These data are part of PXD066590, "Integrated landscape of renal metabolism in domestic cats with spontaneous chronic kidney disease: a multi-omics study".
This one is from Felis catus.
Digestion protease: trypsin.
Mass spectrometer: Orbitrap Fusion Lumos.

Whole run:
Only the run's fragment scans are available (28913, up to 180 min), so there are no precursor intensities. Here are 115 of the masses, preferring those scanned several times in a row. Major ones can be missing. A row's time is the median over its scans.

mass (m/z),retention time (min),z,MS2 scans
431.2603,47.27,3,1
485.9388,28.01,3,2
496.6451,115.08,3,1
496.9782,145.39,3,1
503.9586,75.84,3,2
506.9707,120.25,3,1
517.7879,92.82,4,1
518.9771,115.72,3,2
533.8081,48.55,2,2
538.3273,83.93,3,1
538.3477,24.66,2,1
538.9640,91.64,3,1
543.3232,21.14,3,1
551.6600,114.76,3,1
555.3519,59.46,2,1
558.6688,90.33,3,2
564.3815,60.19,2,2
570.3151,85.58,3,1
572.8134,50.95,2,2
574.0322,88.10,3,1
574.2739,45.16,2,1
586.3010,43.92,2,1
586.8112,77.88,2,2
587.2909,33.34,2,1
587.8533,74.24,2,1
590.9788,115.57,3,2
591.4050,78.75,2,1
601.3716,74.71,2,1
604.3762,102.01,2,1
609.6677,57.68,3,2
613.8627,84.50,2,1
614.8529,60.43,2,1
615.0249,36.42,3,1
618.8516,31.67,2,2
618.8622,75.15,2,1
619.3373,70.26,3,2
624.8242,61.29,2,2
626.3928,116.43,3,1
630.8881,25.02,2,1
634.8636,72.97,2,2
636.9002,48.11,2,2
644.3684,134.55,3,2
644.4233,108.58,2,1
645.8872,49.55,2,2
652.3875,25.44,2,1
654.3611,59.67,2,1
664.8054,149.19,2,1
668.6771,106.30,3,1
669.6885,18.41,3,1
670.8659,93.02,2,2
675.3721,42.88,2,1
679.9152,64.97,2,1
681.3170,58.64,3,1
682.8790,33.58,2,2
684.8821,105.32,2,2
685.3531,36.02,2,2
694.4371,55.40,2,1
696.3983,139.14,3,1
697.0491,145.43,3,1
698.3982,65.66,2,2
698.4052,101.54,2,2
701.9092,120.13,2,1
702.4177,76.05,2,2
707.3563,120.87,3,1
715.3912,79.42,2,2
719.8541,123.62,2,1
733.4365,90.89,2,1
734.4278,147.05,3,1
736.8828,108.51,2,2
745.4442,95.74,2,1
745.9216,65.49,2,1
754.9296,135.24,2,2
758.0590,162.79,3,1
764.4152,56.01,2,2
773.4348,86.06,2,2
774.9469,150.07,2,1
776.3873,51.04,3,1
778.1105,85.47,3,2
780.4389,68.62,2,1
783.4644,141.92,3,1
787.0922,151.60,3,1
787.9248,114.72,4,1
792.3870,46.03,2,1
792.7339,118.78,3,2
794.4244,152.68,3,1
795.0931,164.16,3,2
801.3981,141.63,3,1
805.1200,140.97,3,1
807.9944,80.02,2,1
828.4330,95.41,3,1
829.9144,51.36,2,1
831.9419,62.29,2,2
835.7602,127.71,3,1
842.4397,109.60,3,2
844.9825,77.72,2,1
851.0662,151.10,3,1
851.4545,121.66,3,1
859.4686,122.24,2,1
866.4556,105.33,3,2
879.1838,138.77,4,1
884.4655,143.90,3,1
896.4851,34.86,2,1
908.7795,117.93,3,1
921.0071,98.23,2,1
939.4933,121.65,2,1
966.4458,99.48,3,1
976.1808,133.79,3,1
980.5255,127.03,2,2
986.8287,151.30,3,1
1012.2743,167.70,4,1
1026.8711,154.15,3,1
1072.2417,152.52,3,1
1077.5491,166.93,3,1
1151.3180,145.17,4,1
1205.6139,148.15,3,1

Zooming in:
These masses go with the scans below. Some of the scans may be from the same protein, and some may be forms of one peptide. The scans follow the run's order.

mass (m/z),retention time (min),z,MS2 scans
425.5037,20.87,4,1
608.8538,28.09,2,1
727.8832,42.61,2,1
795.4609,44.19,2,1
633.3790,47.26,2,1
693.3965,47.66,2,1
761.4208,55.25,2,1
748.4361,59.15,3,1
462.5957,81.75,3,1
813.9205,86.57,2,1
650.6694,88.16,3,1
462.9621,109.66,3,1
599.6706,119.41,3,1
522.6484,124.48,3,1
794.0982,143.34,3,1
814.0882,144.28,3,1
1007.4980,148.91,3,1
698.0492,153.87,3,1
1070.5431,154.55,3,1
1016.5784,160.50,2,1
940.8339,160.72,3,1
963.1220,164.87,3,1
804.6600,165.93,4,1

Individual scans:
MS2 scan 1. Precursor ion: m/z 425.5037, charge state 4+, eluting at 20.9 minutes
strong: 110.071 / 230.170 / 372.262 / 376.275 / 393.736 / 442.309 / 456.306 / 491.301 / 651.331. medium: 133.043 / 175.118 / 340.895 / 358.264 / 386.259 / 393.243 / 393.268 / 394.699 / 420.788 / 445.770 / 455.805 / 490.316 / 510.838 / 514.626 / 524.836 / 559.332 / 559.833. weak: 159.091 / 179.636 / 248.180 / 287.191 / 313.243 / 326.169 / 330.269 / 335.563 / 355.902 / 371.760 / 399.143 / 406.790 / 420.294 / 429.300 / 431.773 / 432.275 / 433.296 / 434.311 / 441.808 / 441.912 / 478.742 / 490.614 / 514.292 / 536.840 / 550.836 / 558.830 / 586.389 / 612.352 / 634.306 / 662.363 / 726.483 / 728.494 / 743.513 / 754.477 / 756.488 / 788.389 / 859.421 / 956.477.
Annotated peaks: 376.28 y1 +K[+229.1629], 491.30 y2 +D, 651.33 y3 +C[+57.0215], 326.17 y3(2+), 788.39 y4 +H, 394.70 y4(2+), 859.42 y5 +A, 956.48 y6 +P, 478.74 y6(2+), 287.19 b1 +[+229.1629]-G, 386.26 b2 +V, 743.51 b3 +K[+229.1629], 372.26 b3(2+), 420.79 b4(2+) +P, 456.31 b5(2+) +A, 524.84 b6(2+) +H, 662.36 b8(2+) +C[+57.0215]D, 441.91 b8(3+), 634.31 y3-17, 726.48 b3-17, 358.26 a2, 110.07 H immonium, 133.04 C(cam) immonium, 230.17 cleaved tag
Call: [+229.1629]-GVK[+229.1629]PAHC[+57.0215]DK[+229.1629]
Assignment confidence: secure, 99%
Protein: Ketimine reductase mu-crystallin (CRYM, A0ABI7YTM2)

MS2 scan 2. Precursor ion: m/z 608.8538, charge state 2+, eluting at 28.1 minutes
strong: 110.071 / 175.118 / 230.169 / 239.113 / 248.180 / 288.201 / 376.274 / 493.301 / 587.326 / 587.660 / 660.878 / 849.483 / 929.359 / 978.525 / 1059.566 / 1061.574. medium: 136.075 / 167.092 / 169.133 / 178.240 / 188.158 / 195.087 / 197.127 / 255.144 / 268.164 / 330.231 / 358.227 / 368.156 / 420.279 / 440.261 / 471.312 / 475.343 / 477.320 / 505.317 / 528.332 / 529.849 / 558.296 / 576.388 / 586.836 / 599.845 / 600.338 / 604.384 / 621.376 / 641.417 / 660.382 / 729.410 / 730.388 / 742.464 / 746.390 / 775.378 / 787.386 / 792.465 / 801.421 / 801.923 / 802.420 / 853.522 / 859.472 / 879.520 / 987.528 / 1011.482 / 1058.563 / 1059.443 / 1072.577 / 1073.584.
Annotated peaks: 175.12 y1 +R, 746.39 y6, 859.47 y7 +L, 358.23 b1 +[+229.1629]-Q, 471.31 b2 +L, 528.33 b3 +G, 641.42 b4 +L, 742.46 b5 +T, 879.52 b6 +H, 440.26 b6(2+), 330.23 a1, 599.85 prec-18(2+), 600.34 prec-17(2+), 110.07 H immonium, 136.08 Y immonium, 230.17 cleaved tag
Call: [+229.1629]-QLGLTHYR
Assignment confidence: secure, 99%
Protein: Glucosylceramidase beta 3 (gene/pseudogene) (GBA3, A0ABI7ZGT9)

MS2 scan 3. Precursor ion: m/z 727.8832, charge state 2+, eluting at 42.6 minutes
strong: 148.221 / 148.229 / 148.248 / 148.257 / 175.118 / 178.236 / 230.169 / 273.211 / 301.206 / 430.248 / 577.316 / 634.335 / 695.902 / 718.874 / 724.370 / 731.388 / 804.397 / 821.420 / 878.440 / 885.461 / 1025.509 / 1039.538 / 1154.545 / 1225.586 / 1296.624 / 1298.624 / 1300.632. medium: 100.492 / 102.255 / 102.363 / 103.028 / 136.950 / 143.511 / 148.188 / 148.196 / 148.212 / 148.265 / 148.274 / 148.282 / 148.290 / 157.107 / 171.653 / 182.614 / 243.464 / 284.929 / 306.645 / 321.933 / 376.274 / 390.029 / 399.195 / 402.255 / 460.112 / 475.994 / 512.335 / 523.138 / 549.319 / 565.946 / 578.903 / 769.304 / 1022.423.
Annotated peaks: 175.12 y1 +R, 724.37 y8, 821.42 y9 +P, 878.44 y10 +G, 1025.51 y11 +F, 1154.55 y12 +E, 301.21 b1 +[+229.1629]-A, 430.25 b2 +E, 577.32 b3 +F, 634.34 b4 +G, 731.39 b5 +P, 885.46 b7 +PG, 1039.54 b9 +PG, 157.11 y1-18, 399.20 y4-17, 804.40 y9-17, 273.21 a1, 402.26 a2, 549.32 a3, 718.87 prec-18(2+), 230.17 cleaved tag
Call: [+229.1629]-AEFGPPGPGPGSR
Assignment confidence: secure, 99%
Protein: Peptidase M1 leukotriene A4 hydrolase/aminopeptidase C-terminal domain-containing protein (RNPEP, A0ABI7YND1)

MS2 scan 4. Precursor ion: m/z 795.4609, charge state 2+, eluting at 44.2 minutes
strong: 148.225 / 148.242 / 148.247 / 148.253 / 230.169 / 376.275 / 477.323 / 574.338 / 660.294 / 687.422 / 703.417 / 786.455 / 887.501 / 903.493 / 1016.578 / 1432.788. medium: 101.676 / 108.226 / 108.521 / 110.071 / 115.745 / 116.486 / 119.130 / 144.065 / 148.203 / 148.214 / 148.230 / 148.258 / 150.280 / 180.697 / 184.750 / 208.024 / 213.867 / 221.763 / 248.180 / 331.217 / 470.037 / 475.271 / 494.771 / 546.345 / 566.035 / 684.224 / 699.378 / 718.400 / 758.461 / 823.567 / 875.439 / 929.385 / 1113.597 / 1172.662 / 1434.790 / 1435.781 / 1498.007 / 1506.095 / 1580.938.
Annotated peaks: 376.28 y1 +K[+229.1629], 477.32 y2 +T, 703.42 y4 +PE, 903.49 y6 +AE, 1016.58 y7 +I, 1172.66 y9 +GV, 331.22 b1 +[+229.1629]-T, 475.27 b3 +SG, 574.34 b4 +V, 687.42 b5 +I, 758.46 b6 +A, 887.50 b7 +E, 1113.60 b9 +PE, 546.35 a4, 786.46 prec-18(2+), 230.17 cleaved tag
Call: [+229.1629]-TSGVIAEPETK[+229.1629]
Assignment confidence: secure, 99%
Protein: PPM-type phosphatase domain-containing protein (PPM1K, A0ABI7ZDR5)

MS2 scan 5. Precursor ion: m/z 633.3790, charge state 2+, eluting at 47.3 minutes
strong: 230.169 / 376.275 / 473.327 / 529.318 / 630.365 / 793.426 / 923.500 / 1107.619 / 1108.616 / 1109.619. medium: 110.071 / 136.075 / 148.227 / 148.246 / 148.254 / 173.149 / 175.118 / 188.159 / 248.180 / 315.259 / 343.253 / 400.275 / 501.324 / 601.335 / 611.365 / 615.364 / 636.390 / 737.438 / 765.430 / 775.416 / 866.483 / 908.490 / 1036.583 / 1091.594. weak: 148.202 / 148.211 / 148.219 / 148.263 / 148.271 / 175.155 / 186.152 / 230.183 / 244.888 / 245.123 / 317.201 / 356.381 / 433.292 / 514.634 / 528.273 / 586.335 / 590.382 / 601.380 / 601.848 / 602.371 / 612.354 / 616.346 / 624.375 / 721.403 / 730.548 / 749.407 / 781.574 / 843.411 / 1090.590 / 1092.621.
Annotated peaks: 376.28 y1 +K[+229.1629], 473.33 y2 +P, 636.39 y3 +Y, 737.44 y4 +T, 866.48 y5 +E, 923.50 y6 +G, 343.25 b1 +[+229.1629]-L, 400.28 b2 +G, 529.32 b3 +E, 630.37 b4 +T, 793.43 b5 +Y, 612.35 b4-18, 775.42 b5-18, 315.26 a1, 501.32 a3, 602.37 a4, 765.43 a5, 624.38 prec-18(2+), 136.08 Y immonium, 230.17 cleaved tag
Call: [+229.1629]-LGETYPK[+229.1629]
Assignment confidence: secure, 99%
Protein: Peptidase M1 leukotriene A4 hydrolase/aminopeptidase C-terminal domain-containing protein (RNPEP, A0ABI7YND1)

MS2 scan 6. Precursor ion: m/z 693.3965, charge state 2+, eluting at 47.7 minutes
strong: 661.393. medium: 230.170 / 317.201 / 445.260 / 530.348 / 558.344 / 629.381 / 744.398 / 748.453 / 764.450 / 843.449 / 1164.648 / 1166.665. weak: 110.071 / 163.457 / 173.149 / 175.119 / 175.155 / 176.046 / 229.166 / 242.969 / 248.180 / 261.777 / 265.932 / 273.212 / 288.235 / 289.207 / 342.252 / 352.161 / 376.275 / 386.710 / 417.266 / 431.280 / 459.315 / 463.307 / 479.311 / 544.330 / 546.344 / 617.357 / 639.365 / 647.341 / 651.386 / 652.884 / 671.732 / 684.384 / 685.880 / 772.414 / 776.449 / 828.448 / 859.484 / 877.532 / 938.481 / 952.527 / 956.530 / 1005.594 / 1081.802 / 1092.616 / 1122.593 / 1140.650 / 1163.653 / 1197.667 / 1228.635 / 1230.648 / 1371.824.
Annotated peaks: 376.28 y1 +K[+229.1629], 463.31 y2 +S, 828.45 y5 +AFM[+15.9949], 317.20 b1 +[+229.1629]-S, 445.26 b2 +Q, 558.34 b3 +I, 629.38 b4 +A, 776.45 b5 +F, 546.34 y3-64, 764.45 y5-64, 877.53 y6-64, 1005.59 y7-64, 859.48 b6-64, 289.21 a1, 417.27 a2, 530.35 a3, 748.45 a5, 661.39 prec-64(2+), 684.38 prec-18(2+), 230.17 cleaved tag
Call: [+229.1629]-SQIAFM[+15.9949]SK[+229.1629]
Assignment confidence: secure, 99%
Protein: Glucosylceramidase beta 3 (gene/pseudogene) (GBA3, A0ABI7ZGT9)
Likely also present: [+229.1629]-TNVNGGAIALGHPLGGSGTR, charge 3, m/z 693.38; its peaks: 175.12 y1, 544.33 b3, 647.34 y7, 744.40 y8, 772.41 b6, 843.45 b7, 938.48 y10, 956.53 b8, 1122.59 y12, 1140.65 b10

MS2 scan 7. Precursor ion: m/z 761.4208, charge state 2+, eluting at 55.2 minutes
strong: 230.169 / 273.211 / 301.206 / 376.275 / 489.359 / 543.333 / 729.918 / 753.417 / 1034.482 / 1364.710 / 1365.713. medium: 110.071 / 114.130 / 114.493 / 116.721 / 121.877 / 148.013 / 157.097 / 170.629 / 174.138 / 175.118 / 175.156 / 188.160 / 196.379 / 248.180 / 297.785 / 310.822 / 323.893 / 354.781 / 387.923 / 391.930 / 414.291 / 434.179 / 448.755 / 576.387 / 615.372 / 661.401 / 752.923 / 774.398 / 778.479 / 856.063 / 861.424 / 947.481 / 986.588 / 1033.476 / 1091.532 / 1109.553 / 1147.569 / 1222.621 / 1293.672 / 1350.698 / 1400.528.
Annotated peaks: 376.28 y1 +K[+229.1629], 489.36 y2 +L, 661.40 y4 +GD, 301.21 b1 +[+229.1629]-A, 414.29 b2 +L, 543.33 b3 +E, 774.40 b5 +AC[+57.0215], 861.42 b6 +S, 1033.48 b8 +GD, 273.21 a1, 230.17 cleaved tag
Call: [+229.1629]-ALEAC[+57.0215]SGDLK[+229.1629]
Assignment confidence: secure, 99%
Protein: Elongation factor Ts, mitochondrial (TSFM, A0ABI7X906)

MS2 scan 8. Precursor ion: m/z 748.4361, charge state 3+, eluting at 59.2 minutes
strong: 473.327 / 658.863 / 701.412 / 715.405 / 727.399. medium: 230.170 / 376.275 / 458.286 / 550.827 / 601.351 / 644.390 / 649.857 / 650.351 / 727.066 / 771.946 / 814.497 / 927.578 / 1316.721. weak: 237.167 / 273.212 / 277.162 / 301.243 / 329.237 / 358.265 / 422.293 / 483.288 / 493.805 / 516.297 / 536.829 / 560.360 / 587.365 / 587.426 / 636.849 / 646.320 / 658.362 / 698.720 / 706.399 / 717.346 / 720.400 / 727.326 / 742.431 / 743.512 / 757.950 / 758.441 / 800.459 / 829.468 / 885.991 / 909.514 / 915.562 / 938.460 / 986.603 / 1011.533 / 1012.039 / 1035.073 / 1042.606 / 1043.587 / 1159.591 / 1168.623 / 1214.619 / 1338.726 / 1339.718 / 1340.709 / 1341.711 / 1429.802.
Annotated peaks: no assignments
Call: no confident match

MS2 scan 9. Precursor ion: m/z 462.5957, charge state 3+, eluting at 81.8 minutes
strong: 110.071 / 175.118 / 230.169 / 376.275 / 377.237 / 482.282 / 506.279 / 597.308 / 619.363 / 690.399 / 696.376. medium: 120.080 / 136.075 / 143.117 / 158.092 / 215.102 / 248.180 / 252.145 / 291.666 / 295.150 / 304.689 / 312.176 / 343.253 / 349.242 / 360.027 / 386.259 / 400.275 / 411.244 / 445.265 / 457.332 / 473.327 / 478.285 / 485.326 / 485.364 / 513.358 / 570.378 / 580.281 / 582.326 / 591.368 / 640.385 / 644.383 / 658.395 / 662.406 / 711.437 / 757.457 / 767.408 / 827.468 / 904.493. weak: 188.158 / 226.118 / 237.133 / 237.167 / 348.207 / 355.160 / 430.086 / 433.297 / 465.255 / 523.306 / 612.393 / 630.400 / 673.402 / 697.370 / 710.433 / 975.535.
Annotated peaks: 175.12 y1 +R, 312.18 y2 +H, 411.24 y3 +V, 482.28 y4 +A, 597.31 y5 +D, 696.38 y6 +V, 767.41 y7 +A, 377.24 b1 +[+229.1629]-F, 506.28 b2 +E, 619.36 b3 +L, 690.40 b4 +A, 904.49 b6 +VD, 975.54 b7 +A, 158.09 y1-17, 295.15 y2-17, 465.26 y4-17, 580.28 y5-17, 349.24 a1, 478.29 a2, 591.37 a3, 662.41 a4, 215.10 int VD, 237.13 int VH, 110.07 H immonium, 120.08 F immonium, 230.17 cleaved tag
Call: [+229.1629]-FELAVDAVHR
Assignment confidence: secure, 99%
Protein: Sm domain-containing protein (ATXN2L, A0ABI7Z3K6)

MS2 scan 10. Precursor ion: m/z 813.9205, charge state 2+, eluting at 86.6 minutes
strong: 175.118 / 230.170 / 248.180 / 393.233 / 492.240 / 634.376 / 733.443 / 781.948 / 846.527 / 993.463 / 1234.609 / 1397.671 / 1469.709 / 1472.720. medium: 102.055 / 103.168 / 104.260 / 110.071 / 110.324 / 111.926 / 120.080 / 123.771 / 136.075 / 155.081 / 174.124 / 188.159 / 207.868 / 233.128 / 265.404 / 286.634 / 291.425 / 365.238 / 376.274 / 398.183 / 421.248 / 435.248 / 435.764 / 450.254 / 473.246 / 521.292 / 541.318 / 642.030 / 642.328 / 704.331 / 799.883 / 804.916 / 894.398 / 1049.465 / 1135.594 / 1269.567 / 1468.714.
Annotated peaks: 175.12 y1 +R, 492.24 y4 +TSE, 894.40 y7 +IC[+57.0215]E, 993.46 y8 +V, 1234.61 y11 +GAL, 393.23 b1 +[+229.1629]-Y, 450.25 b2 +G, 521.29 b3 +A, 634.38 b4 +L, 733.44 b5 +V, 846.53 b6 +I, 1135.59 b8 +C[+57.0215]E, 365.24 a1, 804.92 prec-18(2+), 102.06 E immonium, 136.08 Y immonium, 230.17 cleaved tag
Call: [+229.1629]-YGALVIC[+57.0215]ETSER
Assignment confidence: secure, 99%
Protein: Elongation factor Ts, mitochondrial (TSFM, A0ABI7X906)

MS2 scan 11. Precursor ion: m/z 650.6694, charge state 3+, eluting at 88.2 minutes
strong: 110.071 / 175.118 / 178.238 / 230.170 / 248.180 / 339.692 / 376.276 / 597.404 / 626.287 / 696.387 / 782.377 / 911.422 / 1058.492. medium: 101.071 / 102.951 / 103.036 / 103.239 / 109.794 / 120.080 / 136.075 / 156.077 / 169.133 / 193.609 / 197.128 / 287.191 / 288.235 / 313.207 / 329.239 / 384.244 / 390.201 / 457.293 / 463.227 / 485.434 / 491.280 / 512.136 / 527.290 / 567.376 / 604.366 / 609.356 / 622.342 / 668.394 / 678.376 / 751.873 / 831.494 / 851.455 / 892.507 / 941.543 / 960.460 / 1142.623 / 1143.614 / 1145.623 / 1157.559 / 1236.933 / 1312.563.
Annotated peaks: 175.12 y1 +R, 463.23 y4 +SNS, 626.29 y5 +Y, 782.38 y7 +GV, 911.42 y8 +E, 1058.49 y9 +F, 1157.56 y10 +V, 287.19 b1 +[+229.1629]-G, 384.24 b2 +P, 609.36 b4 +PQ, 696.39 b5 +S, 892.51 b7 +PV, 678.38 b5-18, 668.39 a5, 101.07 Q immonium, 120.08 F immonium, 136.08 Y immonium, 230.17 cleaved tag
Call: [+229.1629]-GPPQSPVFEGVYSNSR
Assignment confidence: secure, 99%
Protein: Sm domain-containing protein (ATXN2L, A0ABI7Z3K6)

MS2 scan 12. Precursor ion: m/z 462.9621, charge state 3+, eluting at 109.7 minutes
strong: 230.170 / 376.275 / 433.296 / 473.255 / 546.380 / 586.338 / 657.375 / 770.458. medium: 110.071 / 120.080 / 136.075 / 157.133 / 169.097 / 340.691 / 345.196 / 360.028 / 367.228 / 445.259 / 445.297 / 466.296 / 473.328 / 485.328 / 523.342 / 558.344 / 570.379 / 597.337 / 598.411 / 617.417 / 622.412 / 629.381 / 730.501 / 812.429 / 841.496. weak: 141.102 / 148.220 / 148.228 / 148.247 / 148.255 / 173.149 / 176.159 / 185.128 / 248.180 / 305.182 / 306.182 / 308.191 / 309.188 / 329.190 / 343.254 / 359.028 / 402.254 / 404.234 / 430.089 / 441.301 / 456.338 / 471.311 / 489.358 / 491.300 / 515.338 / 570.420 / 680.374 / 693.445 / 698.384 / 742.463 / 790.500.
Annotated peaks: 376.28 y1 +K[+229.1629], 433.30 y2 +G, 546.38 y3 +I, 617.42 y4 +A, 730.50 y5 +L, 345.20 b1 +[+229.1629]-D, 473.26 b2 +Q, 586.34 b3 +L, 657.38 b4 +A, 770.46 b5 +L, 841.50 b6 +A, 445.26 a2, 558.34 a3, 629.38 a4, 742.46 a5, 157.13 int LA-28, 185.13 int LA, 230.17 cleaved tag
Call: [+229.1629]-DQLALAIGK[+229.1629]
Assignment confidence: secure, 99%
Protein: Elongation factor Ts, mitochondrial (TSFM, A0ABI7X906)

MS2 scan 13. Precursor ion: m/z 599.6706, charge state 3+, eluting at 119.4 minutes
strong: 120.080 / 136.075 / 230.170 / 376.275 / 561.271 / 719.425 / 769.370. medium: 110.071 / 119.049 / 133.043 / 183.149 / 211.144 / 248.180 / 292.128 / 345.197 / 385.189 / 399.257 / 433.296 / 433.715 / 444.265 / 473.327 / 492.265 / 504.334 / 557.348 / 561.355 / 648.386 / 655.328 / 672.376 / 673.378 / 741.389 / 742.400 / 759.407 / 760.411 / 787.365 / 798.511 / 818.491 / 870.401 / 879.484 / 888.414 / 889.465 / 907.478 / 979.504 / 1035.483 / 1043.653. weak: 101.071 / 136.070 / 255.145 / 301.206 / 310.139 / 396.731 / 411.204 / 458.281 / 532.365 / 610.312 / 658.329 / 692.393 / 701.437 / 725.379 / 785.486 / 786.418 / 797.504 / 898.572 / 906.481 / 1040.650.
Annotated peaks: 376.28 y1 +K[+229.1629], 504.33 y2 +Q, 561.36 y3 +G, 648.39 y4 +S, 719.43 y5 +A, 818.49 y6 +V, 345.20 b1 +[+229.1629]-D, 492.27 b2 +F, 655.33 b3 +Y, 769.37 b4 +N, 979.50 b6 +PL, 183.15 int PL-28, 211.14 int PL, 101.07 Q immonium, 120.08 F immonium, 136.08 Y immonium, 230.17 cleaved tag
Call: [+229.1629]-DFYNPLVASGQK[+229.1629]
Assignment confidence: secure, 99%
Protein: Claudin (CLDN4, A0ABI8AA59)

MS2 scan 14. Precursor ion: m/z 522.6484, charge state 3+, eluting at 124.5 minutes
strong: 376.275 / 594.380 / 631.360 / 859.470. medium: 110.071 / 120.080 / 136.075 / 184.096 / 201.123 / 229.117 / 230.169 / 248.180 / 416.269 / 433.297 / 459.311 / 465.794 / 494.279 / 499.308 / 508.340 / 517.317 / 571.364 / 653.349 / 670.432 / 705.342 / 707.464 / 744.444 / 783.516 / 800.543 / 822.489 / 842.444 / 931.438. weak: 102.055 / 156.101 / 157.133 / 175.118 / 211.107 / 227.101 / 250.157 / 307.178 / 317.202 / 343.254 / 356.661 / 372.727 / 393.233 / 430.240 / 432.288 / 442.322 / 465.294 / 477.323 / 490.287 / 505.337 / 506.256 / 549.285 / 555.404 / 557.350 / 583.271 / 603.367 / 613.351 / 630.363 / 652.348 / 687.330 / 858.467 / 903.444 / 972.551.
Annotated peaks: 376.28 y1 +K[+229.1629], 594.38 y3 +AF, 707.46 y4 +L, 822.49 y5 +D, 317.20 b1 +[+229.1629]-S, 416.27 b2 +V, 517.32 b3 +T, 631.36 b4 +N, 744.44 b5 +L, 859.47 b6 +D, 972.55 b7 +L, 499.31 b3-18, 613.35 b4-18, 842.44 b6-17, 603.37 a4, 201.12 int VT, 229.12 int LD, 120.08 F immonium, 230.17 cleaved tag
Call: [+229.1629]-SVTNLDLAFK[+229.1629]
Assignment confidence: secure, 99%
Protein: Beta-hexosaminidase (HEXA, G4XSV9)

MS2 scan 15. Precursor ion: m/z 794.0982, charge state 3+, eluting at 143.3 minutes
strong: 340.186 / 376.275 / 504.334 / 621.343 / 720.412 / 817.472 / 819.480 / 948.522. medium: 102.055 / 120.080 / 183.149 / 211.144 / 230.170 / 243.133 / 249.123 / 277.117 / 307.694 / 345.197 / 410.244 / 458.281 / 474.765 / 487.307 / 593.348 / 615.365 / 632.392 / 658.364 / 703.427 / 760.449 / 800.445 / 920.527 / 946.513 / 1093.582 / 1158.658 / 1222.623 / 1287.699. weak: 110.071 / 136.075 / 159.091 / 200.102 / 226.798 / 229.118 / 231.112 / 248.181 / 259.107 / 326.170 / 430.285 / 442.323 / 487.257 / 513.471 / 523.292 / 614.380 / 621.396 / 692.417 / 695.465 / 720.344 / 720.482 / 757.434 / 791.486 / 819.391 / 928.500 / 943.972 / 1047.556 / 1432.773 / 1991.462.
Annotated peaks: 376.28 y1 +K[+229.1629], 504.33 y2 +Q, 632.39 y3 +Q, 703.43 y4 +A, 760.45 y5 +G, 817.47 y6 +G, 946.51 y7 +E, 1093.58 y8 +F, 1222.62 y9 +E, 1432.77 y11 +PL, 345.20 b1 +[+229.1629]-D, 458.28 b2 +L, 621.34 b3 +Y, 720.41 b4 +V, 819.48 b5 +V, 948.52 b6 +E, 1158.66 b8 +PL, 1287.70 b9 +E, 487.31 y2-17, 614.38 y3-18, 615.37 y3-17, 800.45 y6-17, 928.50 y7-18, 430.29 a2, 593.35 a3, 692.42 a4, 791.49 a5, 920.53 a6, 183.15 int PL-28, 200.10 int AQ, 211.14 int PL, 229.12 int VE, 243.13 int LE, 249.12 int EF-28, 259.11 int EF-18, 277.12 int EF, 326.17 int VEP, 340.19 int EPL, 487.26 int PLEF, 102.06 E immonium, 120.08 F immonium, 136.08 Y immonium, 230.17 cleaved tag
Call: [+229.1629]-DLYVVEPLEFEGGAQQK[+229.1629]
Assignment confidence: secure, 99%
Protein: Beta-hexosaminidase (HEXA, G4XSV9)

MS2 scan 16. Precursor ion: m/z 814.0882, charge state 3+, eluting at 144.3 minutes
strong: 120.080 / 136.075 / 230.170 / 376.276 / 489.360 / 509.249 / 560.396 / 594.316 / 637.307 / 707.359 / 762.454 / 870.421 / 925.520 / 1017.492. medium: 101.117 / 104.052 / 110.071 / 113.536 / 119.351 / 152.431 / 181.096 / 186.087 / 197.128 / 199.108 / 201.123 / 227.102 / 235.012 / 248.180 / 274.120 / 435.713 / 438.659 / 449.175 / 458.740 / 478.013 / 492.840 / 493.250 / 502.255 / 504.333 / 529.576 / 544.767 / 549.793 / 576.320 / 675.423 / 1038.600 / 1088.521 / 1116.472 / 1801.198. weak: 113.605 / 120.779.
Annotated peaks: 376.28 y1 +K[+229.1629], 489.36 y2 +L, 560.40 y3 +A, 675.42 y4 +D, 762.45 y5 +S, 925.52 y6 +Y, 1038.60 y7 +L, 576.32 b4, 707.36 b5 +M, 870.42 b6 +Y, 1017.49 b7 +F, 1088.52 b8 +A, 186.09 int AN, 104.05 M immonium, 120.08 F immonium, 136.08 Y immonium, 230.17 cleaved tag
Call: [+229.1629]-SSATMYFANAELYSDALK[+229.1629]
Assignment confidence: secure, 99%
Protein: Solute carrier family 26 member 6 (A0ABI8ACV7)

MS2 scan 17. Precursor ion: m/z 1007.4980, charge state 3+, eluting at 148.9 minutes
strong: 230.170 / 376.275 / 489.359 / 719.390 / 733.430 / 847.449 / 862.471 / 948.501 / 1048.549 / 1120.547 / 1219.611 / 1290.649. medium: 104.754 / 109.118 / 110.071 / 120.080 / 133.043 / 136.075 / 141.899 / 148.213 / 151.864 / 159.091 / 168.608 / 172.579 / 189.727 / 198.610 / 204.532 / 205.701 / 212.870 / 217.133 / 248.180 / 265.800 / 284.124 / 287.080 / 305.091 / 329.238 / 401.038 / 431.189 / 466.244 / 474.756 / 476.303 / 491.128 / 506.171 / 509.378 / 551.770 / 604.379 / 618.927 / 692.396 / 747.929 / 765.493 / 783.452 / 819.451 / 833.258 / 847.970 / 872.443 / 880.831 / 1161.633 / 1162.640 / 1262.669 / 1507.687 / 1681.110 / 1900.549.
Annotated peaks: 376.28 y1 +K[+229.1629], 489.36 y2 +L, 604.38 y3 +D, 733.43 y4 +E, 862.47 y5 +E, 1048.55 y6 +W, 1161.63 y7 +L, 1262.67 y8 +T, 329.24 b1 +[+229.1629]-V, 476.30 b2 +F, 719.39 b4 +QN[+0.9840], 847.45 b5 +Q, 948.50 b6 +T, 1120.55 b8 +GD, 1219.61 b9 +V, 1290.65 b10 +A, 1507.69 b12 +C[+57.0215]G, 819.45 a5, 287.08 int C[+57.0215]GS-18, 305.09 int C[+57.0215]GS, 120.08 F immonium, 133.04 C(cam) immonium, 136.08 Y immonium, 159.09 W immonium, 230.17 cleaved tag, 1162.64 y7+i
Call: [+229.1629]-VFQN[+0.9840]QTGDVAC[+57.0215]GSYTLWEEDLK[+229.1629] picked at isotope +1
Assignment confidence: favoured, 75%
Alternative assignments: [+229.1629]-VFQ[+0.9840]NQTGDVAC[+57.0215]GSYTLWEEDLK[+229.1629] picked at isotope +1 (outside chance, 15%)
Protein: Glucosylceramidase beta 3 (gene/pseudogene) (GBA3, A0ABI7ZGT9)

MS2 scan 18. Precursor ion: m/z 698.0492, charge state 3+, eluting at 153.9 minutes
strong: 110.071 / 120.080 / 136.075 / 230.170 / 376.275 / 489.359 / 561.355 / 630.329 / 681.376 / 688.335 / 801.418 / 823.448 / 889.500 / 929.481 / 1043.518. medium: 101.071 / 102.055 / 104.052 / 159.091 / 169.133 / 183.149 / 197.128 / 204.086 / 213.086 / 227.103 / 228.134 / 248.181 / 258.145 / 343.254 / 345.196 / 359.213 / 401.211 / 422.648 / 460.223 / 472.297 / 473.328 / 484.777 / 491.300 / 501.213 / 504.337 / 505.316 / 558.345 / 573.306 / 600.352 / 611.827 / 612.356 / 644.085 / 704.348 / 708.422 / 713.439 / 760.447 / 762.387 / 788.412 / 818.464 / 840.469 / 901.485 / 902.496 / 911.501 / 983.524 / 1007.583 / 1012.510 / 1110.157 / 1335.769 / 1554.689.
Annotated peaks: 376.28 y1 +K[+229.1629], 504.34 y2 +Q, 561.36 y3 +G, 708.42 y4 +F, 823.45 y5 +D, 345.20 b1 +[+229.1629]-D, 460.22 b2 +D, 573.31 b3 +L, 688.34 b4 +D, 801.42 b5 +L, 929.48 b6 +Q, 1043.52 b7 +N, 901.49 a6, 101.07 Q immonium, 120.08 F immonium, 230.17 cleaved tag
Call: [+229.1629]-DDLDLQNLIDFGQK[+229.1629]
Assignment confidence: secure, 99%
Protein: Tetraspanin (TSPAN33, A0ABI7WTD3)

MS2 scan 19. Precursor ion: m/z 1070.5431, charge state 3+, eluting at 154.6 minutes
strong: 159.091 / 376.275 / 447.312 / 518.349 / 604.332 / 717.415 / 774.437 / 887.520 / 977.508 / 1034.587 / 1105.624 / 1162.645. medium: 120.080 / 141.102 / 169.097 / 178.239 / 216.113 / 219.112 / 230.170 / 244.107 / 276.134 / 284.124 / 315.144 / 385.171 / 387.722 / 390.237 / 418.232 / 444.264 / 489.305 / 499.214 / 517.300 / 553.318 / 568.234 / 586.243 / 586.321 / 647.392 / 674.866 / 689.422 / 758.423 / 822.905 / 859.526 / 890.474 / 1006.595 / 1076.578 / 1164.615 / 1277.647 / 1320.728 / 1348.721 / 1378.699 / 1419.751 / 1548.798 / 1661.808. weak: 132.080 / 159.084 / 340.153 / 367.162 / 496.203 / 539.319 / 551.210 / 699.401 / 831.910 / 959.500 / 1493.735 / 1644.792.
Annotated peaks: 376.28 y1 +K[+229.1629], 447.31 y2 +A, 518.35 y3 +A, 647.39 y4 +E, 890.47 y6 +DQ, 977.51 y7 +S, 1076.58 y8 +V, 1277.65 y10 +NS, 1378.70 y11 +T, 1493.74 y12 +D, 1661.81 y14 +PA, 418.23 b2 +[+229.1629]-GM, 517.30 b3 +V, 604.33 b4 +S, 717.42 b5 +L, 774.44 b6 +G, 887.52 b7 +I, 1034.59 b8 +F, 1105.62 b9 +A, 1162.65 b10 +G, 1348.72 b11 +W, 1419.75 b12 +A, 1548.80 b13 +E, 758.42 y5-17, 959.50 y7-18, 1644.79 y14-17, 822.91 y14-17(2+), 586.32 b4-18, 699.40 b5-18, 390.24 a2, 489.31 a3, 689.42 a5, 859.53 a7, 1006.60 a8, 1320.73 a11, 141.10 int PA-28, 169.10 int PA, 216.11 int GW-28, 219.11 int FA, 244.11 int GW, 276.13 int FAG, 284.12 int PAD, 315.14 int AGW, 385.17 int PADT, 499.21 int PADTN, 586.24 int PADTNS, 120.08 F immonium, 159.09 W immonium, 230.17 cleaved tag
Call: [+229.1629]-GMVSLGIFAGWAEPADTNSVSDQEAAK[+229.1629]
Assignment confidence: secure, 99%
Protein: Glucosylceramidase beta 3 (gene/pseudogene) (GBA3, A0ABI7ZGT9)

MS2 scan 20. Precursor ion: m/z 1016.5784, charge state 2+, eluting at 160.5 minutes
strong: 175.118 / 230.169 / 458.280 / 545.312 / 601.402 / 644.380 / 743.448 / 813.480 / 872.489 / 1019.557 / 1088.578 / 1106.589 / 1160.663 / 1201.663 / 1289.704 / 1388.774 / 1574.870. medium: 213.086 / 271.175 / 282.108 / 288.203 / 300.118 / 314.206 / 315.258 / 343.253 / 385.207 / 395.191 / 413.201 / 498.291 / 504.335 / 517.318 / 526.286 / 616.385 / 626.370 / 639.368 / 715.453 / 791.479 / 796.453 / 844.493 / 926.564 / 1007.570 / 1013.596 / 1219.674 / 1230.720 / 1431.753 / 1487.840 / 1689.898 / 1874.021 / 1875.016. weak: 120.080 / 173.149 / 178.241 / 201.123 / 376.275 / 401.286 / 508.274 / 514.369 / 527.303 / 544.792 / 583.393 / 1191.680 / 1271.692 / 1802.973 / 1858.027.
Annotated peaks: 175.12 y1 +R, 288.20 y2 +I, 401.29 y3 +L, 514.37 y4 +L, 601.40 y5 +S, 813.48 y7 +PD, 926.56 y8 +I, 1013.60 y9 +S, 1160.66 y10 +F, 1289.70 y11 +E, 1388.77 y12 +V, 1487.84 y13 +V, 1574.87 y14 +S, 1689.90 y15 +D, 343.25 b1 +[+229.1629]-L, 458.28 b2 +D, 545.31 b3 +S, 644.38 b4 +V, 743.45 b5 +V, 872.49 b6 +E, 1019.56 b7 +F, 1106.59 b8 +S, 1219.67 b9 +I, 1431.75 b11 +PD, 1858.03 b15, 271.18 y2-17, 583.39 y5-18, 796.45 y7-17, 498.29 y9-18(2+), 1271.69 y11-18, 527.30 b3-18, 626.37 b4-18, 1088.58 b8-18, 1201.66 b9-18, 315.26 a1, 517.32 a3, 616.39 a4, 715.45 a5, 844.49 a6, 1191.68 a9, 1007.57 prec-18(2+), 201.12 int SI, 213.09 int PD, 282.11 int PDS-18, 300.12 int PDS, 314.21 int SLL, 413.20 int SIPD, 526.29 int PDSLL, 639.37 int PDSLLI, 120.08 F immonium, 230.17 cleaved tag
Call: [+229.1629]-LDSVVEFSIPDSLLIR
Assignment confidence: secure, 99%
Protein: Adenylate kinase 2, mitochondrial (AK2, A0ABI8AP21)

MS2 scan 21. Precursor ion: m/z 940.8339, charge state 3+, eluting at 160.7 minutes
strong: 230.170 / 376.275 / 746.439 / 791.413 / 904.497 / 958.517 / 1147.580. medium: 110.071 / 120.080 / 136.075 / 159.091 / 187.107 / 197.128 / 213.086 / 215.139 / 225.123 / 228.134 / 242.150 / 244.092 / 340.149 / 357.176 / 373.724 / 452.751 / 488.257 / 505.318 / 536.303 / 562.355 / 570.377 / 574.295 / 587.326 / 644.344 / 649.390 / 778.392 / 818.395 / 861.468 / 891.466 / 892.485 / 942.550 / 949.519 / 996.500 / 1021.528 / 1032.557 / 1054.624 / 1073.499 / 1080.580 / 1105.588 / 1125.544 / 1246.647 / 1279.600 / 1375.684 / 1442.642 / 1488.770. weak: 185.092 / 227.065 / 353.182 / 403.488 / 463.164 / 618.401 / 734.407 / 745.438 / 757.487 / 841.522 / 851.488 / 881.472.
Annotated peaks: 376.28 y1 +K[+229.1629], 562.36 y2 +W, 649.39 y3 +S, 746.44 y4 +P, 373.72 y4(2+), 861.47 y5 +D, 958.52 y6 +P, 1105.59 y7 +F, 488.26 b2 +[+229.1629]-EE, 587.33 b3 +V, 644.34 b4 +G, 791.41 b5 +F, 904.50 b6 +L, 1032.56 b7 +Q, 1147.58 b8 +D, 1246.65 b9 +V, 1375.68 b10 +E, 1488.77 b11 +L, 185.09 int PS, 213.09 int PD, 228.13 int QV, 242.15 int LQ, 244.09 int QD, 357.18 int LQD, 120.08 F immonium, 159.09 W immonium, 230.17 cleaved tag
Call: [+229.1629]-EEVGFLQDVELQVFPDPSWK[+229.1629]
Assignment confidence: secure, 99%
Protein: Glucosylceramidase beta 3 (gene/pseudogene) (GBA3, A0ABI7ZGT9)

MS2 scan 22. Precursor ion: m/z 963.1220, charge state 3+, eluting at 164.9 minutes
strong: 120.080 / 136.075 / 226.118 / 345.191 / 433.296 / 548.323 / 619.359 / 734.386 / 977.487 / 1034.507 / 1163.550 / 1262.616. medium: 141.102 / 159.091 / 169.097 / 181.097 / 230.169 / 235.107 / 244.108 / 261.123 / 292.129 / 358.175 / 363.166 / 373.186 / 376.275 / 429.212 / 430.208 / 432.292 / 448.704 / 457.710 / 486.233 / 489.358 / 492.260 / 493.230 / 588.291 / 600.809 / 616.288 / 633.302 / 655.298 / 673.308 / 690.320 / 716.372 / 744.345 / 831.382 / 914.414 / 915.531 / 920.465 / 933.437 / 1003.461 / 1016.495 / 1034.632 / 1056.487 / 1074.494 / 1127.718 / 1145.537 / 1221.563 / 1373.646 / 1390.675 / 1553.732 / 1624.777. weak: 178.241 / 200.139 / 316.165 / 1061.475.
Annotated peaks: 376.28 y1 +K[+229.1629], 433.30 y2 +G, 548.32 y3 +D, 619.36 y4 +A, 734.39 y5 +D, 920.47 y6 +W, 977.49 y7 +G, 1034.51 y8 +G, 1163.55 y9 +E, 1262.62 y10 +V, 1390.68 y11 +Q, 1553.73 y12 +Y, 1624.78 y13 +A, 261.12 b2 +[+42.0106]-AF, 358.18 b3 +P, 429.21 b4 +A, 486.23 b5 +G, 633.30 b6 +F, 690.32 b7 +G, 716.37 y5-18, 1016.50 y8-18, 1145.54 y9-18, 1373.65 y11-17, 1221.56 y22-17(2+), 141.10 int PA-28, 169.10 int PA, 226.12 int PAG, 235.11 int AY, 244.11 int GW, 292.13 int YQ, 316.17 int FPA, 363.17 int AYQ, 373.19 int FPAG, 430.21 int PAGFG, 616.29 int PAGFGW, 120.08 F immonium, 136.08 Y immonium, 159.09 W immonium, 230.17 cleaved tag
Call: [+42.0106]-AFPAGFGWGASTAAYQVEGGWDADGK[+229.1629]
Assignment confidence: secure, 99%
Protein: Glucosylceramidase beta 3 (gene/pseudogene) (GBA3, A0ABI7ZGT9)

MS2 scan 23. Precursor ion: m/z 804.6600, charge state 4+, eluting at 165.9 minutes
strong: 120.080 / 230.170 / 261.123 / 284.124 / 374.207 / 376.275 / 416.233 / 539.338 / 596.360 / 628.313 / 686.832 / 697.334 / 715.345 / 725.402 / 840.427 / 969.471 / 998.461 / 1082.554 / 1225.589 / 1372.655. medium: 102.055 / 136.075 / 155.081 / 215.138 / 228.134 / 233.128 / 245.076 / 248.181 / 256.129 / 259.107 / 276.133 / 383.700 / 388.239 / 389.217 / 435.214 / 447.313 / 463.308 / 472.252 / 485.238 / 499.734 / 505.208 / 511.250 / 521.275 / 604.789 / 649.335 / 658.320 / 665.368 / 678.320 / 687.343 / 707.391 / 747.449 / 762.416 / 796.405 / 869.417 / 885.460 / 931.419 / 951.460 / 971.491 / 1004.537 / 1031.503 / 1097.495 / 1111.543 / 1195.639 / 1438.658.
Annotated peaks: 376.28 y1 +K[+229.1629], 539.34 y2 +Y, 596.36 y3 +G, 725.40 y4 +E, 840.43 y5 +D, 969.47 y6 +E, 485.24 y6(2+), 1082.55 y7 +L, 1195.64 y8 +L, 416.23 b2 +[+229.1629]-GE, 628.31 b4 +PD, 715.35 b5 +S, 869.42 b7 +PG, 998.46 b8 +E, 1111.54 b9 +L, 1225.59 b10 +N, 1372.66 b11 +F, 707.39 y4-18, 951.46 y6-18, 697.33 b5-18, 388.24 a2, 155.08 int PG, 228.13 int LN, 233.13 int PY-28, 245.08 int ED, 261.12 int PY, 276.13 int FQ, 284.12 int PGE, 374.21 int PYL, 389.22 int LFQ, 472.25 int LNFP, 511.25 int PGELN, 521.28 int FPYL, 649.34 int PYLFQ, 658.32 int PGELNF, 762.42 int PYLFQL, 102.06 E immonium, 120.08 F immonium, 136.08 Y immonium, 230.17 cleaved tag
Call: [+229.1629]-GEPDSPGELNFPYLFQLLEDEGYK[+229.1629]
Assignment confidence: secure, 99%
Protein: Hydroxypyruvate isomerase (putative) (HYI, A0ABI8AF89)

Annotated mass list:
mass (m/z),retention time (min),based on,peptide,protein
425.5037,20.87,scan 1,[+229.1629]-GVK[+229.1629]PAHC[+57.0215]DK[+229.1629],CRYM
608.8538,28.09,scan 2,[+229.1629]-QLGLTHYR,GBA3
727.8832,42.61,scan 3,[+229.1629]-AEFGPPGPGPGSR,RNPEP
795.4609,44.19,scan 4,[+229.1629]-TSGVIAEPETK[+229.1629],PPM1K
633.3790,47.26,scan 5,[+229.1629]-LGETYPK[+229.1629],RNPEP
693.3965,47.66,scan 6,[+229.1629]-SQIAFM[+15.9949]SK[+229.1629],GBA3
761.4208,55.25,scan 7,[+229.1629]-ALEAC[+57.0215]SGDLK[+229.1629],TSFM
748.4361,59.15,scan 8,unknown,-
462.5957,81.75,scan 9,[+229.1629]-FELAVDAVHR,ATXN2L
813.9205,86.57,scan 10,[+229.1629]-YGALVIC[+57.0215]ETSER,TSFM
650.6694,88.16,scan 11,[+229.1629]-GPPQSPVFEGVYSNSR,ATXN2L
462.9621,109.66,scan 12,[+229.1629]-DQLALAIGK[+229.1629],TSFM
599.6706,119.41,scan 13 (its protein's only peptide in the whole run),[+229.1629]-DFYNPLVASGQK[+229.1629],CLDN4 (rests on one peptide)
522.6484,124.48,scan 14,[+229.1629]-SVTNLDLAFK[+229.1629],HEXA
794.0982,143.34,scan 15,[+229.1629]-DLYVVEPLEFEGGAQQK[+229.1629],HEXA
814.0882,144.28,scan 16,[+229.1629]-SSATMYFANAELYSDALK[+229.1629],Solute carrier family 26 member 6 (A0ABI8ACV7)
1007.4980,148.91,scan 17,[+229.1629]-VFQN[+0.9840]QTGDVAC[+57.0215]GSYTLWEEDLK[+229.1629] picked at isotope +1 (uncertain),GBA3
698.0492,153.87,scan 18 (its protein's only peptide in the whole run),[+229.1629]-DDLDLQNLIDFGQK[+229.1629],TSPAN33 (rests on one peptide)
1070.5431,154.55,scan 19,[+229.1629]-GMVSLGIFAGWAEPADTNSVSDQEAAK[+229.1629],GBA3
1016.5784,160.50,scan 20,[+229.1629]-LDSVVEFSIPDSLLIR,AK2
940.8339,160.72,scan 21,[+229.1629]-EEVGFLQDVELQVFPDPSWK[+229.1629],GBA3
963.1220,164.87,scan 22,[+42.0106]-AFPAGFGWGASTAAYQVEGGWDADGK[+229.1629],GBA3
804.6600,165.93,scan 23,[+229.1629]-GEPDSPGELNFPYLFQLLEDEGYK[+229.1629],HYI

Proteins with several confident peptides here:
- Scans 2, 6, 17, 19, 21 and 22: 6 peptides of Glucosylceramidase beta 3 (gene/pseudogene) (GBA3, A0ABI7ZGT9). These scans cover residues 2-27, 43-64, 68-75, 218-244, 270-277 and 322-341 of its 469 residues.
- Scans 3 and 5: 2 peptides of Peptidase M1 leukotriene A4 hydrolase/aminopeptidase C-terminal domain-containing protein (RNPEP, A0ABI7YND1). These scans cover residues 45-57 and 556-562 of its 650 residues.
- Scans 7, 10 and 12: 3 peptides of Elongation factor Ts, mitochondrial (TSFM, A0ABI7X906). These scans cover residues 107-116, 224-232 and 274-285 of its 365 residues.
- Scans 9 and 11: 2 peptides of Sm domain-containing protein (ATXN2L, A0ABI7Z3K6). These scans cover residues 107-122 and 156-165 of its 1081 residues.
- Scans 14 and 15: 2 peptides of Beta-hexosaminidase (HEXA, G4XSV9). These scans cover residues 433-449 and 489-498 of its 529 residues.